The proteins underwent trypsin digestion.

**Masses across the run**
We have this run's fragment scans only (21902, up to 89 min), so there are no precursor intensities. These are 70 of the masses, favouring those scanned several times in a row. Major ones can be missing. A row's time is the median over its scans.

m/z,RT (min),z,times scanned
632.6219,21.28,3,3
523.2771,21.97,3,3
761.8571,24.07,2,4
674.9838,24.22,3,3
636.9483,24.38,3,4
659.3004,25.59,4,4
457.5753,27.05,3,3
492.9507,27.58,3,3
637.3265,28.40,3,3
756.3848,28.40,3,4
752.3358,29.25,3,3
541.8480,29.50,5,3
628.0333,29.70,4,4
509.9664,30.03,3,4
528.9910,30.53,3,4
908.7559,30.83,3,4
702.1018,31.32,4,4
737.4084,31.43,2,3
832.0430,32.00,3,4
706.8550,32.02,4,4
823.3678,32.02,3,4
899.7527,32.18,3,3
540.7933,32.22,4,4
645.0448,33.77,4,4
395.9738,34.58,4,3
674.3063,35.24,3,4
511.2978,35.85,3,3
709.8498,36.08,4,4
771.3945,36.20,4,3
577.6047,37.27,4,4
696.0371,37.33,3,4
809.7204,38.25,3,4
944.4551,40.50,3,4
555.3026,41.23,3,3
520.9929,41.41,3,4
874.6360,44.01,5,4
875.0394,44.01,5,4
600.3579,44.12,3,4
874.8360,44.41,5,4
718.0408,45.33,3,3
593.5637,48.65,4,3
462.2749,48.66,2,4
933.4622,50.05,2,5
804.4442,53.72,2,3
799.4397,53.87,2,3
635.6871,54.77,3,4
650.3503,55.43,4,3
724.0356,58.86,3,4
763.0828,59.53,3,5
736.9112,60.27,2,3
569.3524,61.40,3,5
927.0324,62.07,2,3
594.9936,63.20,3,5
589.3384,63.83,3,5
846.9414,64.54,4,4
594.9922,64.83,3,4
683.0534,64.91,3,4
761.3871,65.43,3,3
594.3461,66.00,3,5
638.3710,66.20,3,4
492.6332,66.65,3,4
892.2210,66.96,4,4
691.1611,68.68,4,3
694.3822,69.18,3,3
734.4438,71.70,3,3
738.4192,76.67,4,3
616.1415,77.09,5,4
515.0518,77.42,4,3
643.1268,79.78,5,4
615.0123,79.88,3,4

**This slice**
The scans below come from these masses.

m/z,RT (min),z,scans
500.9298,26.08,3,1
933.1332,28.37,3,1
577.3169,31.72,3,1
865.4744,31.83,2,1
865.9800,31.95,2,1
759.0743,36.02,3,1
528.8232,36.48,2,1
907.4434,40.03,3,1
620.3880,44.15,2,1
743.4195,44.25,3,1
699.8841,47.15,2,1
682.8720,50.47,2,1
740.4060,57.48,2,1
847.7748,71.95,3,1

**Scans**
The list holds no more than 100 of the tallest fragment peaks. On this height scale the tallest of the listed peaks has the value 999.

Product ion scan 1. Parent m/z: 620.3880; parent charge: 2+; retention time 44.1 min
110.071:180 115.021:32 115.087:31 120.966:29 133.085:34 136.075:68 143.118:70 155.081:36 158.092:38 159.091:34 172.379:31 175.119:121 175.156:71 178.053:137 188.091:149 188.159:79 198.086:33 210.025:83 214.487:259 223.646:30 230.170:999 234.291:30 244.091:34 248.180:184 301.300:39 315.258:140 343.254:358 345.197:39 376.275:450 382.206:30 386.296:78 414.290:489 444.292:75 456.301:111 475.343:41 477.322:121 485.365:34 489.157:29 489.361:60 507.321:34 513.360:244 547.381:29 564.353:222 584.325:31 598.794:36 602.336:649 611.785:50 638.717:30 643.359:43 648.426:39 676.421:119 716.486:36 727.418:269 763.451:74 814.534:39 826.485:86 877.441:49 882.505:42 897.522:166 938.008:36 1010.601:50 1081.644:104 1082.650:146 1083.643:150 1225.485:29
Matched peaks:
m/z 230.170: intact tag
m/z 414.290: b2
m/z 376.275: y1
m/z 343.254: b1
m/z 727.418: y4
m/z 513.360: b3
m/z 564.353: y3
m/z 897.522: y6
m/z 315.258: a1
m/z 477.322: y2
m/z 676.421: b4
m/z 826.485: y5
m/z 386.296: a2
m/z 763.451: b5
m/z 136.075: immonium Y
m/z 648.426: a4
m/z 485.365: a3
Best match: (tmt)-LAVYSTK(tmt) (0.99)

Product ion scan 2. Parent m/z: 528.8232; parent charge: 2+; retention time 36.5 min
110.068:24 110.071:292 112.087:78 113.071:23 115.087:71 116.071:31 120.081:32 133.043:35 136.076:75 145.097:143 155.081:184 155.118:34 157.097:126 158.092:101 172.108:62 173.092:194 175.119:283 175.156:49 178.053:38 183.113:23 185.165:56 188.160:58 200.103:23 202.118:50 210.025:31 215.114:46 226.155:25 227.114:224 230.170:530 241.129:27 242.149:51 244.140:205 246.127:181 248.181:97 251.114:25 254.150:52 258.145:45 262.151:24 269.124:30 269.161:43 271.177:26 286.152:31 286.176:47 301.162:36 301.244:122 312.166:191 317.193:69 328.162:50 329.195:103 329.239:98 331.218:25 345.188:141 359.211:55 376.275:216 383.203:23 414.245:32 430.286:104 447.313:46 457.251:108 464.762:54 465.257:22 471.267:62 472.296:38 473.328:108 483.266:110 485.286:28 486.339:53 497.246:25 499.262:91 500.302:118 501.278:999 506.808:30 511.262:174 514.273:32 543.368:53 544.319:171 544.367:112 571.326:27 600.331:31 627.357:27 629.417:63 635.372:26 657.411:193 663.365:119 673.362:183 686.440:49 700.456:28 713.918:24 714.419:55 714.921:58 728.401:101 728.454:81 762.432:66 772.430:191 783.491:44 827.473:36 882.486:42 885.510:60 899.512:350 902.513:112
Matched peaks:
m/z 230.170: intact tag
m/z 175.119: y1
m/z 657.411: b4
m/z 312.166: y3-NH3
m/z 301.244: a1
m/z 430.286: b2
m/z 329.195: y3
m/z 728.401: y7
m/z 158.092: y1-NH3
m/z 329.239: b1
m/z 728.454: b5
m/z 112.087: immonium R-NH3
m/z 629.417: a4
m/z 543.368: b3
m/z 215.114: y2-NH3
m/z 514.273: y5
m/z 700.456: a5
m/z 627.357: y6
m/z 497.246: y5-NH3
m/z 383.203: y4-NH3
Best match: (tmt)-VTLNAPGR (0.99)

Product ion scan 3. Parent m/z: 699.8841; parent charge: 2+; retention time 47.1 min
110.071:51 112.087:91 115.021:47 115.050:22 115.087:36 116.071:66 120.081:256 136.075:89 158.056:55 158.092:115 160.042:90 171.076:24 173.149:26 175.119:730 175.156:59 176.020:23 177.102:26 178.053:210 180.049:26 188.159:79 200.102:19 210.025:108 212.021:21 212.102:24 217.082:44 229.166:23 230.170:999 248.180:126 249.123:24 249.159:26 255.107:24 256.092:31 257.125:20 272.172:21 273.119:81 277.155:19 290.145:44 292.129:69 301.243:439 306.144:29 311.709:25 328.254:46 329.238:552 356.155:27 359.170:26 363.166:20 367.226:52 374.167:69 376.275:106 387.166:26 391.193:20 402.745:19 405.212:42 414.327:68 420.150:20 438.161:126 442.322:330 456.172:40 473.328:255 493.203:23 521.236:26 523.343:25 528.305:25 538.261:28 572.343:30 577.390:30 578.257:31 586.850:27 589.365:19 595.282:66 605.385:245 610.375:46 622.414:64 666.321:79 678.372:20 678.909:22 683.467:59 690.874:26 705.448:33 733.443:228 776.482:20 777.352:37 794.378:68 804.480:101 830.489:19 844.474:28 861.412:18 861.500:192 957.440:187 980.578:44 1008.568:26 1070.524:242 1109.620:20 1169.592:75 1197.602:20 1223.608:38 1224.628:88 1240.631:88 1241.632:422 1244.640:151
Matched peaks:
m/z 230.170: intact tag
m/z 175.119: y1
m/z 329.238: b1
m/z 301.243: a1
m/z 442.322: b2
m/z 120.081: immonium F
m/z 605.385: b3
m/z 1070.524: y9
m/z 733.443: b4
m/z 861.500: b6
m/z 957.440: y8
m/z 158.092: y1-NH3
m/z 804.480: b5
m/z 112.087: immonium R-NH3
m/z 136.075: immonium Y
m/z 273.119: y2-NH3
m/z 666.321: y6
m/z 374.167: y3-NH3
m/z 292.129: internal-YQ
m/z 794.378: y7
m/z 414.327: a2
m/z 595.282: y5
m/z 980.578: a7
m/z 217.082: internal-TD
m/z 290.145: y2
m/z 405.212: internal-IYQ
m/z 777.352: y7-NH3
m/z 705.448: a4
m/z 578.257: y5-NH3
m/z 577.390: a3
m/z 306.144: internal-GFT
m/z 844.474: b6-NH3
m/z 538.261: y4
m/z 690.874: precursor-H2O++
m/z 521.236: y4-NH3
m/z 249.159: internal-IY-CO
m/z 1008.568: b7
m/z 249.123: internal-FT
m/z 257.125: internal-QAG
m/z 391.193: y3
m/z 776.482: a5
m/z 1109.620: b8
m/z 363.166: internal-YQA
m/z 200.102: internal-QA
m/z 277.155: internal-IY
Best match: (tmt)-VIYQAGFTDR (0.99)

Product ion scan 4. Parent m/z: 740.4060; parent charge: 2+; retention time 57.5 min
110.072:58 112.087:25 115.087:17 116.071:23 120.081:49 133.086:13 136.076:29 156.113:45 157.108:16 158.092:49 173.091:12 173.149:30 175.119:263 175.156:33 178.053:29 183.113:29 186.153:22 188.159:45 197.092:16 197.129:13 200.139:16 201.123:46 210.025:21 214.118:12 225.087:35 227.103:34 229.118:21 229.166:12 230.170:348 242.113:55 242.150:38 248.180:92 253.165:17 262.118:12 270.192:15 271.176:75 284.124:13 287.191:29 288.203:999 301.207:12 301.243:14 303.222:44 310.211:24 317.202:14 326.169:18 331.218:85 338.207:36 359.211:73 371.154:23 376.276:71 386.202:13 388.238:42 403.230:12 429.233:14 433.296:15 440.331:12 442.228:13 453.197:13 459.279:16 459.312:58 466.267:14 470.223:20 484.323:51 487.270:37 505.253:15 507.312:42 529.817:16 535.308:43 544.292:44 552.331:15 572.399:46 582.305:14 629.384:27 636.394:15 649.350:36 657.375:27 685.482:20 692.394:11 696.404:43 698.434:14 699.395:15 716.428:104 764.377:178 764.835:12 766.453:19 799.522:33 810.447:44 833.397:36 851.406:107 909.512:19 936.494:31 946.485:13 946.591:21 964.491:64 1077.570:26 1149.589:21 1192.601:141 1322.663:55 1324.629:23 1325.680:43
Matched peaks:
m/z 288.203: y2
m/z 230.170: intact tag
m/z 175.119: y1
m/z 764.377: b5
m/z 1192.601: b9
m/z 851.406: b6
m/z 716.428: y6
m/z 331.218: b1
m/z 271.176: y2-NH3
m/z 964.491: b7
m/z 120.081: immonium F
m/z 158.092: y1-NH3
m/z 201.123: internal-SL
m/z 303.222: a1
m/z 535.308: b3
m/z 388.238: b2
m/z 507.312: a3
m/z 649.350: b4
m/z 833.397: b6-H2O
m/z 936.494: a7
m/z 183.113: internal-SL-H2O
m/z 1077.570: b8
m/z 112.087: immonium R-NH3
m/z 229.118: internal-LD
m/z 1149.589: y10
m/z 157.108: y1-H2O
m/z 270.192: y2-H2O
m/z 699.395: y6-NH3
m/z 429.233: internal-DSLL
m/z 946.485: b7-H2O
m/z 386.202: y3-NH3
m/z 403.230: y3
m/z 262.118: internal-FN
Best match: (tmt)-TGFNDSLLDIR (0.99)

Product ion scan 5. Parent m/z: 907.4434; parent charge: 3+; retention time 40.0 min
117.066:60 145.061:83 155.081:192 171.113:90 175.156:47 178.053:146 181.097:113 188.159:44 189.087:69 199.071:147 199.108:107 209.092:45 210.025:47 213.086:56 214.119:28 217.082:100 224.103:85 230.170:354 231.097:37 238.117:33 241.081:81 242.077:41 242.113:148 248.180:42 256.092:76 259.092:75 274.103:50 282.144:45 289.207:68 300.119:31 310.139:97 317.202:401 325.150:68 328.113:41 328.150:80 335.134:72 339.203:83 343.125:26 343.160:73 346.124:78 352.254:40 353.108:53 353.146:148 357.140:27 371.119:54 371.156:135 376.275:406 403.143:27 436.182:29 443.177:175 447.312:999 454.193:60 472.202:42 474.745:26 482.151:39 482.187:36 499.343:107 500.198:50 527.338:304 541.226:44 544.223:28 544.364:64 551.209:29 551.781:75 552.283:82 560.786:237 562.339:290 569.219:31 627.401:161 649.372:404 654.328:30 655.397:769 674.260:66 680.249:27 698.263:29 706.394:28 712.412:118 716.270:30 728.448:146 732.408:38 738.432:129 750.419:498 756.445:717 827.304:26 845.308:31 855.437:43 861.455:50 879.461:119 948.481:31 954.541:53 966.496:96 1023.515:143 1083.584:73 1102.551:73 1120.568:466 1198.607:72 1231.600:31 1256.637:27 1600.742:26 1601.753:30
Matched peaks:
m/z 447.312: y2
m/z 655.397: b4
m/z 756.445: b5
m/z 750.419: y5
m/z 1120.568: y9
m/z 376.275: y1
m/z 649.372: y4
m/z 317.202: b1
m/z 230.170: intact tag
m/z 527.338: b3
m/z 562.339: y3
m/z 560.786: y9++
m/z 155.081: internal-PG
m/z 443.177: internal-PTED
m/z 627.401: a4
m/z 242.113: internal-PGS
m/z 199.071: internal-SE-H2O
m/z 728.448: a5
m/z 1023.515: y8
m/z 371.156: internal-EPGS
m/z 738.432: b5-H2O
m/z 879.461: y6
m/z 181.097: internal-TP-H2O
m/z 199.108: internal-TP
m/z 499.343: a3
m/z 217.082: internal-SE
m/z 310.139: internal-PTE-H2O
m/z 966.496: y7
m/z 171.113: internal-TP-CO
m/z 224.103: internal-PGS-H2O
m/z 145.061: internal-GS
m/z 339.203: internal-PLQ
m/z 552.283: y9-H2O++ M+1
m/z 241.081: internal-EE-H2O
m/z 328.150: internal-PTE
m/z 346.124: internal-TED
m/z 256.092: internal-GSE-H2O
m/z 259.092: internal-EE
m/z 551.781: y9-H2O++
m/z 1102.551: y9-H2O
m/z 1083.584: b8
m/z 1198.607: b9
m/z 189.087: internal-TS
m/z 289.207: a1
m/z 117.066: internal-GS-CO
m/z 213.086: internal-TE-H2O
m/z 954.541: b7
m/z 500.198: internal-PTEDG
m/z 861.455: y6-H2O
m/z 274.103: internal-GSE
m/z 472.202: internal-PGSET
m/z 328.113: internal-TED-H2O
m/z 732.408: y5-H2O
m/z 231.097: internal-TE
m/z 1231.600: y10-H2O
m/z 948.481: y7-H2O
m/z 1601.753: b13 M+1
m/z 403.143: internal-TEDG
m/z 474.745: y7-H2O++
m/z 1600.742: b13
Best match: (tmt)-SPLQTPTEDGSEEPGSETSDAK(tmt) (0.99)

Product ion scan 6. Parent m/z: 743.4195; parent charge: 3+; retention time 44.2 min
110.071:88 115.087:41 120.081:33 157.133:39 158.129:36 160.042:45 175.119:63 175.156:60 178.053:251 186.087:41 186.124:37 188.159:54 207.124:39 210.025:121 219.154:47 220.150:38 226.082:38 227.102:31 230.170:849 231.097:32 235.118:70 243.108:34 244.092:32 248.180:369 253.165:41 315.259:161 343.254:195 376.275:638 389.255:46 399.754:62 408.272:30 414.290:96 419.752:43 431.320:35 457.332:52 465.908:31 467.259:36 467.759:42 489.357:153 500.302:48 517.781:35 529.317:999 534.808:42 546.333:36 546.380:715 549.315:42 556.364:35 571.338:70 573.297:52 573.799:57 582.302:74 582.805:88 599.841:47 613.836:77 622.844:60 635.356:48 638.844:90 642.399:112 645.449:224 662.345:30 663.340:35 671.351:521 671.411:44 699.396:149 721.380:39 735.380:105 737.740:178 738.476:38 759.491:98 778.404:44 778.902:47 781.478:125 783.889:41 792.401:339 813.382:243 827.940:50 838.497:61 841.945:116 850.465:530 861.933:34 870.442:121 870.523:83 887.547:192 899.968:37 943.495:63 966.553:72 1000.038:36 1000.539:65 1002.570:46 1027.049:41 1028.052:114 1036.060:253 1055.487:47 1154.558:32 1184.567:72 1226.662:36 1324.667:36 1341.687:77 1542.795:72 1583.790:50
Matched peaks:
m/z 529.317: b3
m/z 230.170: intact tag
m/z 546.380: y3
m/z 376.275: y1
m/z 850.465: y13++
m/z 671.351: b10++
m/z 792.401: b12++
m/z 645.449: y4
m/z 343.254: b1
m/z 887.547: y6
m/z 737.740: precursor-NH3+++
m/z 315.259: a1
m/z 489.357: y2
m/z 781.478: b5-NH3
m/z 870.442: b14++
m/z 642.399: b4
m/z 735.380: b11++
m/z 759.491: y5
m/z 414.290: b2
m/z 870.523: y6-NH3
m/z 613.836: b9++
m/z 1341.687: b10
m/z 966.553: b7-NH3
m/z 943.495: y15++
m/z 399.754: b5++
m/z 838.497: b6-NH3
m/z 1583.790: b12
m/z 1002.570: y7
m/z 419.752: b6-NH3++
m/z 549.315: b8++
m/z 783.889: b12-NH3++
m/z 186.087: internal-GQ
m/z 226.082: internal-NE-H2O
m/z 1226.662: b9
m/z 1324.667: b10-NH3
m/z 861.933: b14-NH3++
m/z 243.108: internal-QN
m/z 244.092: internal-NE
m/z 662.345: b10-H2O++
Best match: (tmt)-LADLRGQNEDQNVGIK(tmt) (0.99)

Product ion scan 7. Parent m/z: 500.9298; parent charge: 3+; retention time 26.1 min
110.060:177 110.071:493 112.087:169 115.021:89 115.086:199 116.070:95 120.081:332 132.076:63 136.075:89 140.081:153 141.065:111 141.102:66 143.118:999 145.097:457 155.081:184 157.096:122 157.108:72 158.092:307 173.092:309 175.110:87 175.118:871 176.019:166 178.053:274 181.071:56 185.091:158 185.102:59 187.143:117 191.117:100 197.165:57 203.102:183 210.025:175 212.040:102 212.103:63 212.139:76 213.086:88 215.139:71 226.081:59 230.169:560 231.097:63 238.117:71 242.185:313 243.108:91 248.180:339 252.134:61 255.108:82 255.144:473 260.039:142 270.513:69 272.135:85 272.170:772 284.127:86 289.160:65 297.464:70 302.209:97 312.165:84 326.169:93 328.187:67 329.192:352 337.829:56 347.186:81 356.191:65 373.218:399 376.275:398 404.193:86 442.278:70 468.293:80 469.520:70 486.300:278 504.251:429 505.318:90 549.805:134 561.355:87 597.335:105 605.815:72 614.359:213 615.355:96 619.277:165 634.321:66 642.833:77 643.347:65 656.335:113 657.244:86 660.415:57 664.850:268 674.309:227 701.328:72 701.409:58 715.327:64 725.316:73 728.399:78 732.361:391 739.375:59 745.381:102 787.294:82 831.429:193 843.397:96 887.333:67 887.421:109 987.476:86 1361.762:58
Matched peaks:
m/z 175.118: y1
m/z 272.170: y2
m/z 255.144: y2-NH3
m/z 145.097: a2
m/z 373.218: y3
m/z 173.092: b2
m/z 158.092: y1-NH3
m/z 486.300: y4
m/z 664.850: y11++
m/z 674.309: b6
m/z 614.359: y5
m/z 155.081: b2-H2O
m/z 112.087: immonium R-NH3
m/z 549.805: y9++
m/z 656.335: y11-NH3++
m/z 887.421: b8
m/z 597.335: y5-NH3
m/z 468.293: y4-H2O
m/z 728.399: y6
m/z 605.815: y10-NH3++
m/z 157.108: y1-H2O
m/z 356.191: y3-NH3
Best match: ATTERDVNQLTPR (0.99)

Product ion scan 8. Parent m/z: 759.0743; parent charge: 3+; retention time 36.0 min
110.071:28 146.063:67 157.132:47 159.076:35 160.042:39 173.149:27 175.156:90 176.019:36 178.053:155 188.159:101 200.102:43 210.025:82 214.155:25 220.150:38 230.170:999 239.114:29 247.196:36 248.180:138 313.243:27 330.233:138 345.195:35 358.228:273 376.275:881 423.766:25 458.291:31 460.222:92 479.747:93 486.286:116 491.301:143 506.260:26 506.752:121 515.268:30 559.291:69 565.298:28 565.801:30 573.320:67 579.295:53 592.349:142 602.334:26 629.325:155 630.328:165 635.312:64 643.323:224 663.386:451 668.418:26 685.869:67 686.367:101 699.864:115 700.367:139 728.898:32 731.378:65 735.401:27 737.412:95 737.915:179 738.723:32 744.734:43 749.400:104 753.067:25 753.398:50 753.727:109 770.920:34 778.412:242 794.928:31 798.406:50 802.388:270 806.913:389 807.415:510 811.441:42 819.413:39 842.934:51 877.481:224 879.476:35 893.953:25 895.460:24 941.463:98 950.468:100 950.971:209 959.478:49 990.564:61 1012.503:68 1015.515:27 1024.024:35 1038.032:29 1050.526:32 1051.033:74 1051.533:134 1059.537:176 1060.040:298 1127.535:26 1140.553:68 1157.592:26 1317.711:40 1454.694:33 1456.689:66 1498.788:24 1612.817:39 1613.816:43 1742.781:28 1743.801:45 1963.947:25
Matched peaks:
m/z 230.170: intact tag
m/z 376.275: y1
m/z 807.415: b12++ M+1
m/z 663.386: y4
m/z 806.913: b12++
m/z 358.228: b1
m/z 802.388: b5
m/z 778.412: y5
m/z 643.323: b9++
m/z 877.481: y6
m/z 950.971: y15-NH3++
m/z 491.301: y2
m/z 592.349: y3
m/z 700.367: b10++ M+1
m/z 330.233: a1
m/z 506.752: b7-NH3++
m/z 486.286: b2
m/z 699.864: b10++
m/z 753.727: precursor-NH3+++ M+1
m/z 749.400: b11++
m/z 950.468: b15++
m/z 941.463: b6-NH3
m/z 737.412: y11++
m/z 479.747: b6++
m/z 1012.503: b7-NH3
m/z 1140.553: b8-NH3
m/z 573.320: b3
m/z 990.564: y7
m/z 579.295: b8++
m/z 842.934: y13-H2O++
m/z 753.398: precursor-NH3+++
m/z 798.406: b12-NH3++
m/z 1613.816: b12 M+1
m/z 200.102: internal-AQ
m/z 1317.711: y10
m/z 1612.817: b12
m/z 728.898: y11-NH3++
m/z 794.928: y12++
m/z 458.291: a2
m/z 515.268: b7++
m/z 506.260: b7-H2O++
m/z 1157.592: b8
m/z 753.067: precursor-H2O+++
m/z 895.460: y14++
Best match: (tmt)-QQSNDRAQQIVDATDK(tmt) (0.99)

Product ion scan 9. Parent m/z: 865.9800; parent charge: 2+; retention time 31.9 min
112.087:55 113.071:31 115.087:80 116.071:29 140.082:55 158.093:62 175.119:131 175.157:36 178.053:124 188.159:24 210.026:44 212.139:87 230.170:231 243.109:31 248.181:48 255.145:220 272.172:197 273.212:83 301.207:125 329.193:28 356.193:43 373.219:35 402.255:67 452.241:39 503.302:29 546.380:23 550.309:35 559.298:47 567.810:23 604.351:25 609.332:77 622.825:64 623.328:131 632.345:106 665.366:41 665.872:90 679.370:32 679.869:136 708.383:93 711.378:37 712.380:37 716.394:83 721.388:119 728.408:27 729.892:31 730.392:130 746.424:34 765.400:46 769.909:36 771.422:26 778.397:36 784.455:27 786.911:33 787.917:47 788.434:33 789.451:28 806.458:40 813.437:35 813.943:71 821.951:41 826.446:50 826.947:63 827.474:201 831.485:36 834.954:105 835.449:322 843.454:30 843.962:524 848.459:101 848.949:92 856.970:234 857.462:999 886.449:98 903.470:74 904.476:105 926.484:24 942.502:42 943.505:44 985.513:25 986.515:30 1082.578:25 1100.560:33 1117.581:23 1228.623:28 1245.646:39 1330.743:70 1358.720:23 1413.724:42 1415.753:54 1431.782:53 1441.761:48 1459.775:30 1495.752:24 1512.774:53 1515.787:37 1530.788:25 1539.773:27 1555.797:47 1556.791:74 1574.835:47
Matched peaks:
m/z 230.170: intact tag
m/z 255.145: y2-NH3
m/z 827.474: y7
m/z 272.172: y2
m/z 679.869: b10++ M+1
m/z 175.119: y1
m/z 623.328: b9++ M+1
m/z 730.392: b11++ M+1
m/z 301.207: b1
m/z 632.345: b4
m/z 904.476: b6 M+1
m/z 886.449: b6-NH3
m/z 273.212: a1
m/z 903.470: b6
m/z 402.255: b2
m/z 622.825: b9++
m/z 158.093: y1-NH3
m/z 112.087: immonium R-NH3
m/z 1441.761: b11-NH3
m/z 943.505: y8 M+1
m/z 356.193: y3-NH3
m/z 942.502: y8
m/z 452.241: b6++
m/z 712.380: y6-NH3 M+1
m/z 711.378: y6-NH3
m/z 769.909: b12-NH3++
m/z 373.219: y3
m/z 679.370: b10++
m/z 729.892: b11++
m/z 986.515: b7-NH3 M+1
m/z 503.302: b3
m/z 728.408: y6
m/z 771.422: b5-NH3
m/z 985.513: b7-NH3
m/z 604.351: a4
Best match: (tmt)-ATTERDVNQLTPR isolated at M+1 (0.90)

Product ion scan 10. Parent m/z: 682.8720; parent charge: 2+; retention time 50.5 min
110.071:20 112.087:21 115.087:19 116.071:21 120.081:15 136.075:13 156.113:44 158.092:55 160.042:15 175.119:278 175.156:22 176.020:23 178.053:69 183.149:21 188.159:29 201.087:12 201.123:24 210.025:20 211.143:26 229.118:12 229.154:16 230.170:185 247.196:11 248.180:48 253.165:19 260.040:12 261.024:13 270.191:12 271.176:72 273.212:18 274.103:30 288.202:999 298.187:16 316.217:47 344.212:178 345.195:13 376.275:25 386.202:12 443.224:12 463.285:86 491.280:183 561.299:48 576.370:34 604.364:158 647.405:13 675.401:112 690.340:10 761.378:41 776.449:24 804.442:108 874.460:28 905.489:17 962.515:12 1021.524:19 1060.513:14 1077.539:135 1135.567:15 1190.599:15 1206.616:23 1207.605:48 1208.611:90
Matched peaks:
m/z 288.202: y2
m/z 175.119: y1
m/z 230.170: intact tag
m/z 491.280: b2
m/z 344.212: b1
m/z 604.364: b3
m/z 1077.539: b8
m/z 675.401: b4
m/z 804.442: b5
m/z 463.285: a2
m/z 271.176: y2-NH3
m/z 158.092: y1-NH3
m/z 561.299: y5
m/z 316.217: a1
m/z 761.378: y7
m/z 576.370: a3
m/z 274.103: internal-TGD
m/z 874.460: y8
m/z 201.123: internal-DI-CO
m/z 776.449: a5
m/z 112.087: immonium R-NH3
m/z 1021.524: y9
m/z 905.489: b6
m/z 120.081: immonium F
m/z 1060.513: b8-NH3
m/z 647.405: a4
m/z 386.202: y3-NH3
m/z 270.191: y2-H2O
m/z 962.515: b7
m/z 229.118: internal-DI
m/z 201.087: internal-AE
m/z 443.224: y4-NH3
m/z 690.340: y6
Best match: (tmt)-NFLAETGDIR (0.99)

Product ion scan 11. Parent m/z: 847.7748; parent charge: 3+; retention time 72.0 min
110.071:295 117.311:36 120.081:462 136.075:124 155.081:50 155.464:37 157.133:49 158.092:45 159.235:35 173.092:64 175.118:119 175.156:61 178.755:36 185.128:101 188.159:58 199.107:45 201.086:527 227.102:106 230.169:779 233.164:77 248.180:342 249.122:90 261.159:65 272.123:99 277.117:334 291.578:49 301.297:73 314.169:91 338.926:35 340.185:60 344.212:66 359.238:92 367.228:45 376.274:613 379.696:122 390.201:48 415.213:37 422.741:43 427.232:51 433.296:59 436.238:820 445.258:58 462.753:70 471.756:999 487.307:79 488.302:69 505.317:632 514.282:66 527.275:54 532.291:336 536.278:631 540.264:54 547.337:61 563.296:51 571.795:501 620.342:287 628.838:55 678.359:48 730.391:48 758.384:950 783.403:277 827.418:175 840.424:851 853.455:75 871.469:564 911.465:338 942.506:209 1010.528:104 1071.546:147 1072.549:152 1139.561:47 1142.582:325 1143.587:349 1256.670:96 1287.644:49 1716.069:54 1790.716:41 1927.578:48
Matched peaks:
m/z 758.384: b5
m/z 840.424: y5
m/z 230.169: intact tag
m/z 505.317: y2
m/z 376.274: y1
m/z 871.469: b6
m/z 201.086: internal-AE
m/z 120.081: immonium F
m/z 1143.587: b9 M+1
m/z 911.465: y6
m/z 532.291: b3
m/z 277.117: internal-FE
m/z 1142.582: b9
m/z 620.342: y3
m/z 783.403: y4
m/z 942.506: b7
m/z 827.418: y13-NH3++
m/z 1072.549: b8 M+1
m/z 1071.546: b8
m/z 136.075: immonium Y
m/z 227.102: internal-PE
m/z 1010.528: y7
m/z 185.128: internal-IA
m/z 272.123: internal-AEA
m/z 314.169: internal-EIA
m/z 249.122: internal-FE-CO
m/z 487.307: y2-H2O
m/z 233.164: internal-IF-CO
m/z 853.455: b6-H2O
m/z 344.212: b1
m/z 514.282: b3-H2O
m/z 261.159: internal-IF
m/z 173.092: internal-AE-CO
m/z 340.185: internal-PEI
m/z 445.258: b2
m/z 540.264: internal-PEIAE
m/z 157.133: internal-IA-CO
m/z 390.201: internal-IFE
m/z 730.391: a5
m/z 1139.561: y8
m/z 199.107: internal-PE-CO
Best match: (tmt)-NTSPEIAEAIFEVAGYDEK(tmt) (0.99)

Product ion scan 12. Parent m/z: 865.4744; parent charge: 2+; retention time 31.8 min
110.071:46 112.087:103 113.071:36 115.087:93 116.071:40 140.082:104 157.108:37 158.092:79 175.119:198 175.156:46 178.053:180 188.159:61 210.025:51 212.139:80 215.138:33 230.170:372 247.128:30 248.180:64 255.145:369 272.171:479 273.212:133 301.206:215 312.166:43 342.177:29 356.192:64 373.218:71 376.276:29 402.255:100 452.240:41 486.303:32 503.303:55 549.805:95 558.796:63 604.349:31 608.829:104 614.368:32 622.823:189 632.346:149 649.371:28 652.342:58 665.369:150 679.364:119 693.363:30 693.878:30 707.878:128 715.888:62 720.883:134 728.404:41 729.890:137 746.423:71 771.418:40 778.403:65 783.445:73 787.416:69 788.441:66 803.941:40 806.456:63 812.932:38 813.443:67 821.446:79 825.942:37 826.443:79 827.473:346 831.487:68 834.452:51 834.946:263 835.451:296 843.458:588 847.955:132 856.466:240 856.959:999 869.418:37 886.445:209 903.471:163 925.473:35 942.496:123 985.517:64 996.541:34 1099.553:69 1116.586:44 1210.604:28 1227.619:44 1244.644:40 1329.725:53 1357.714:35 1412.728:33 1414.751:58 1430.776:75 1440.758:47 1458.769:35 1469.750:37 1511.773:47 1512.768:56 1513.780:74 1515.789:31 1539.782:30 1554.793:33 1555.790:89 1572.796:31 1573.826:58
Relative to scan 7, the neutral mass is about 229.17 Da heavier. Recurring here: scan 7's y1, y2, y3, y4, y5, y6 and y9++. Moved by the same mass: that scan's b2 to 402.255, b6 to 903.471, b8 to 1116.586.
Matched peaks:
m/z 856.959: precursor-NH3++
m/z 272.171: y2
m/z 230.170: intact tag
m/z 255.145: y2-NH3
m/z 827.473: y7
m/z 856.466: precursor-H2O++
m/z 301.206: b1
m/z 886.445: b6-NH3
m/z 175.119: y1
m/z 622.823: b9++
m/z 903.471: b6
m/z 632.346: b4
m/z 729.890: b11++
m/z 720.883: b11-H2O++
m/z 273.212: a1
m/z 942.496: y8
m/z 679.364: b10++
m/z 112.087: immonium R-NH3
m/z 402.255: b2
m/z 549.805: y9++
m/z 158.092: y1-NH3
m/z 1430.776: a11
m/z 373.218: y3
m/z 1099.553: b8-NH3
m/z 788.441: b5
m/z 985.517: b7-NH3
m/z 356.192: y3-NH3
m/z 558.796: b8++
m/z 503.303: b3
m/z 1329.725: a10
m/z 1440.758: b11-H2O
m/z 1227.619: b9-NH3
m/z 1116.586: b8
m/z 728.404: y6
m/z 452.240: b6++
m/z 1244.644: b9
m/z 771.418: b5-NH3
m/z 157.108: y1-H2O
m/z 925.473: y8-NH3
m/z 1458.769: b11
m/z 1357.714: b10
m/z 215.138: internal-LT
m/z 486.303: y4
m/z 614.368: y5
m/z 604.349: a4
m/z 342.177: internal-VNQ
m/z 1210.604: y10-NH3
Best match: (tmt)-ATTERDVNQLTPR (0.99)

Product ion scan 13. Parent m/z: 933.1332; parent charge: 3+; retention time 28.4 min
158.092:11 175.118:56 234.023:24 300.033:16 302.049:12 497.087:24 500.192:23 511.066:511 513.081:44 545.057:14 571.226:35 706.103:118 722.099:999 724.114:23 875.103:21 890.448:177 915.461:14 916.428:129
Matched peaks: no assignments
Best match: no reliable match

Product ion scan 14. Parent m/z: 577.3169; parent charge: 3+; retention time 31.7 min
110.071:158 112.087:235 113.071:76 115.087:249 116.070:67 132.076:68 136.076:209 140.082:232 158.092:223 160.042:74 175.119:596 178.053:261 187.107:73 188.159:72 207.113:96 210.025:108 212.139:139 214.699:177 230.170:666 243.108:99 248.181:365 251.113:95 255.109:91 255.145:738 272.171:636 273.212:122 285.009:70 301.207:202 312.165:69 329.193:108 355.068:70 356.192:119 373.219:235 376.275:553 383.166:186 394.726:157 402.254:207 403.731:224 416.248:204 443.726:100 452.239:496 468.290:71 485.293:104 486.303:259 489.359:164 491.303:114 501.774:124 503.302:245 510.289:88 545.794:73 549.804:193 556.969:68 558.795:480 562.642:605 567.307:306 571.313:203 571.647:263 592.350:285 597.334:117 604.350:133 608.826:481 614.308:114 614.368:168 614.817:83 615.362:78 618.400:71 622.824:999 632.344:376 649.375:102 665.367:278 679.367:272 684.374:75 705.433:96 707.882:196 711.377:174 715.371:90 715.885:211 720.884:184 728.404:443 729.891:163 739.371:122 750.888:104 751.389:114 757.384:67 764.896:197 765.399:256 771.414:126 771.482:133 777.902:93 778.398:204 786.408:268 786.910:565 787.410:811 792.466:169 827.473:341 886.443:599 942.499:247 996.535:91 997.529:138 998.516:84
The same neutral mass as scan 12, in a different charge state and at about the same time. Shared peaks include that scan's y1, y2, y3, y4, y6, y7, y8 and y9++.
Matched peaks:
m/z 622.824: b9++
m/z 255.145: y2-NH3
m/z 230.170: intact tag
m/z 272.171: y2
m/z 886.443: b6-NH3
m/z 175.119: y1
m/z 452.239: b6++
m/z 558.795: b8++
m/z 728.404: y6
m/z 632.344: b4
m/z 827.473: y7
m/z 679.367: b10++
m/z 571.647: precursor-NH3+++
m/z 486.303: y4
m/z 942.499: y8
m/z 503.302: b3
m/z 112.087: immonium R-NH3
m/z 373.219: y3
m/z 158.092: y1-NH3
m/z 402.254: b2
m/z 571.313: precursor-H2O+++
m/z 301.207: b1
m/z 549.804: y9++
m/z 720.884: b11-H2O++
m/z 711.377: y6-NH3
m/z 729.891: b11++
m/z 394.726: b5++
m/z 604.350: a4
m/z 771.414: b5-NH3
m/z 501.774: b7++
m/z 273.212: a1
m/z 356.192: y3-NH3
m/z 597.334: y5-NH3
m/z 614.308: b9-NH3++
m/z 485.293: b3-H2O
m/z 443.726: b6-NH3++
m/z 243.108: internal-NQ
m/z 715.371: y12++
m/z 468.290: y4-H2O
Best match: (tmt)-ATTERDVNQLTPR (0.99)

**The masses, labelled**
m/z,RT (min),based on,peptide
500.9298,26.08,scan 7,ATTERDVNQLTPR
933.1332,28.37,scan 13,no label
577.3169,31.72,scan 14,(tmt)-ATTERDVNQLTPR
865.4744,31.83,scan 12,(tmt)-ATTERDVNQLTPR
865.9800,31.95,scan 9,(tmt)-ATTERDVNQLTPR isolated at M+1
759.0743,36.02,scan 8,(tmt)-QQSNDRAQQIVDATDK(tmt)
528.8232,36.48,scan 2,(tmt)-VTLNAPGR
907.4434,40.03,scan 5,(tmt)-SPLQTPTEDGSEEPGSETSDAK(tmt)
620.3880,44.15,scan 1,(tmt)-LAVYSTK(tmt)
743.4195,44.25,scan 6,(tmt)-LADLRGQNEDQNVGIK(tmt)
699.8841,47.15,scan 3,(tmt)-VIYQAGFTDR
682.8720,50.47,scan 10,(tmt)-NFLAETGDIR
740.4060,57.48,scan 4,(tmt)-TGFNDSLLDIR
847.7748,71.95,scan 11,(tmt)-NTSPEIAEAIFEVAGYDEK(tmt)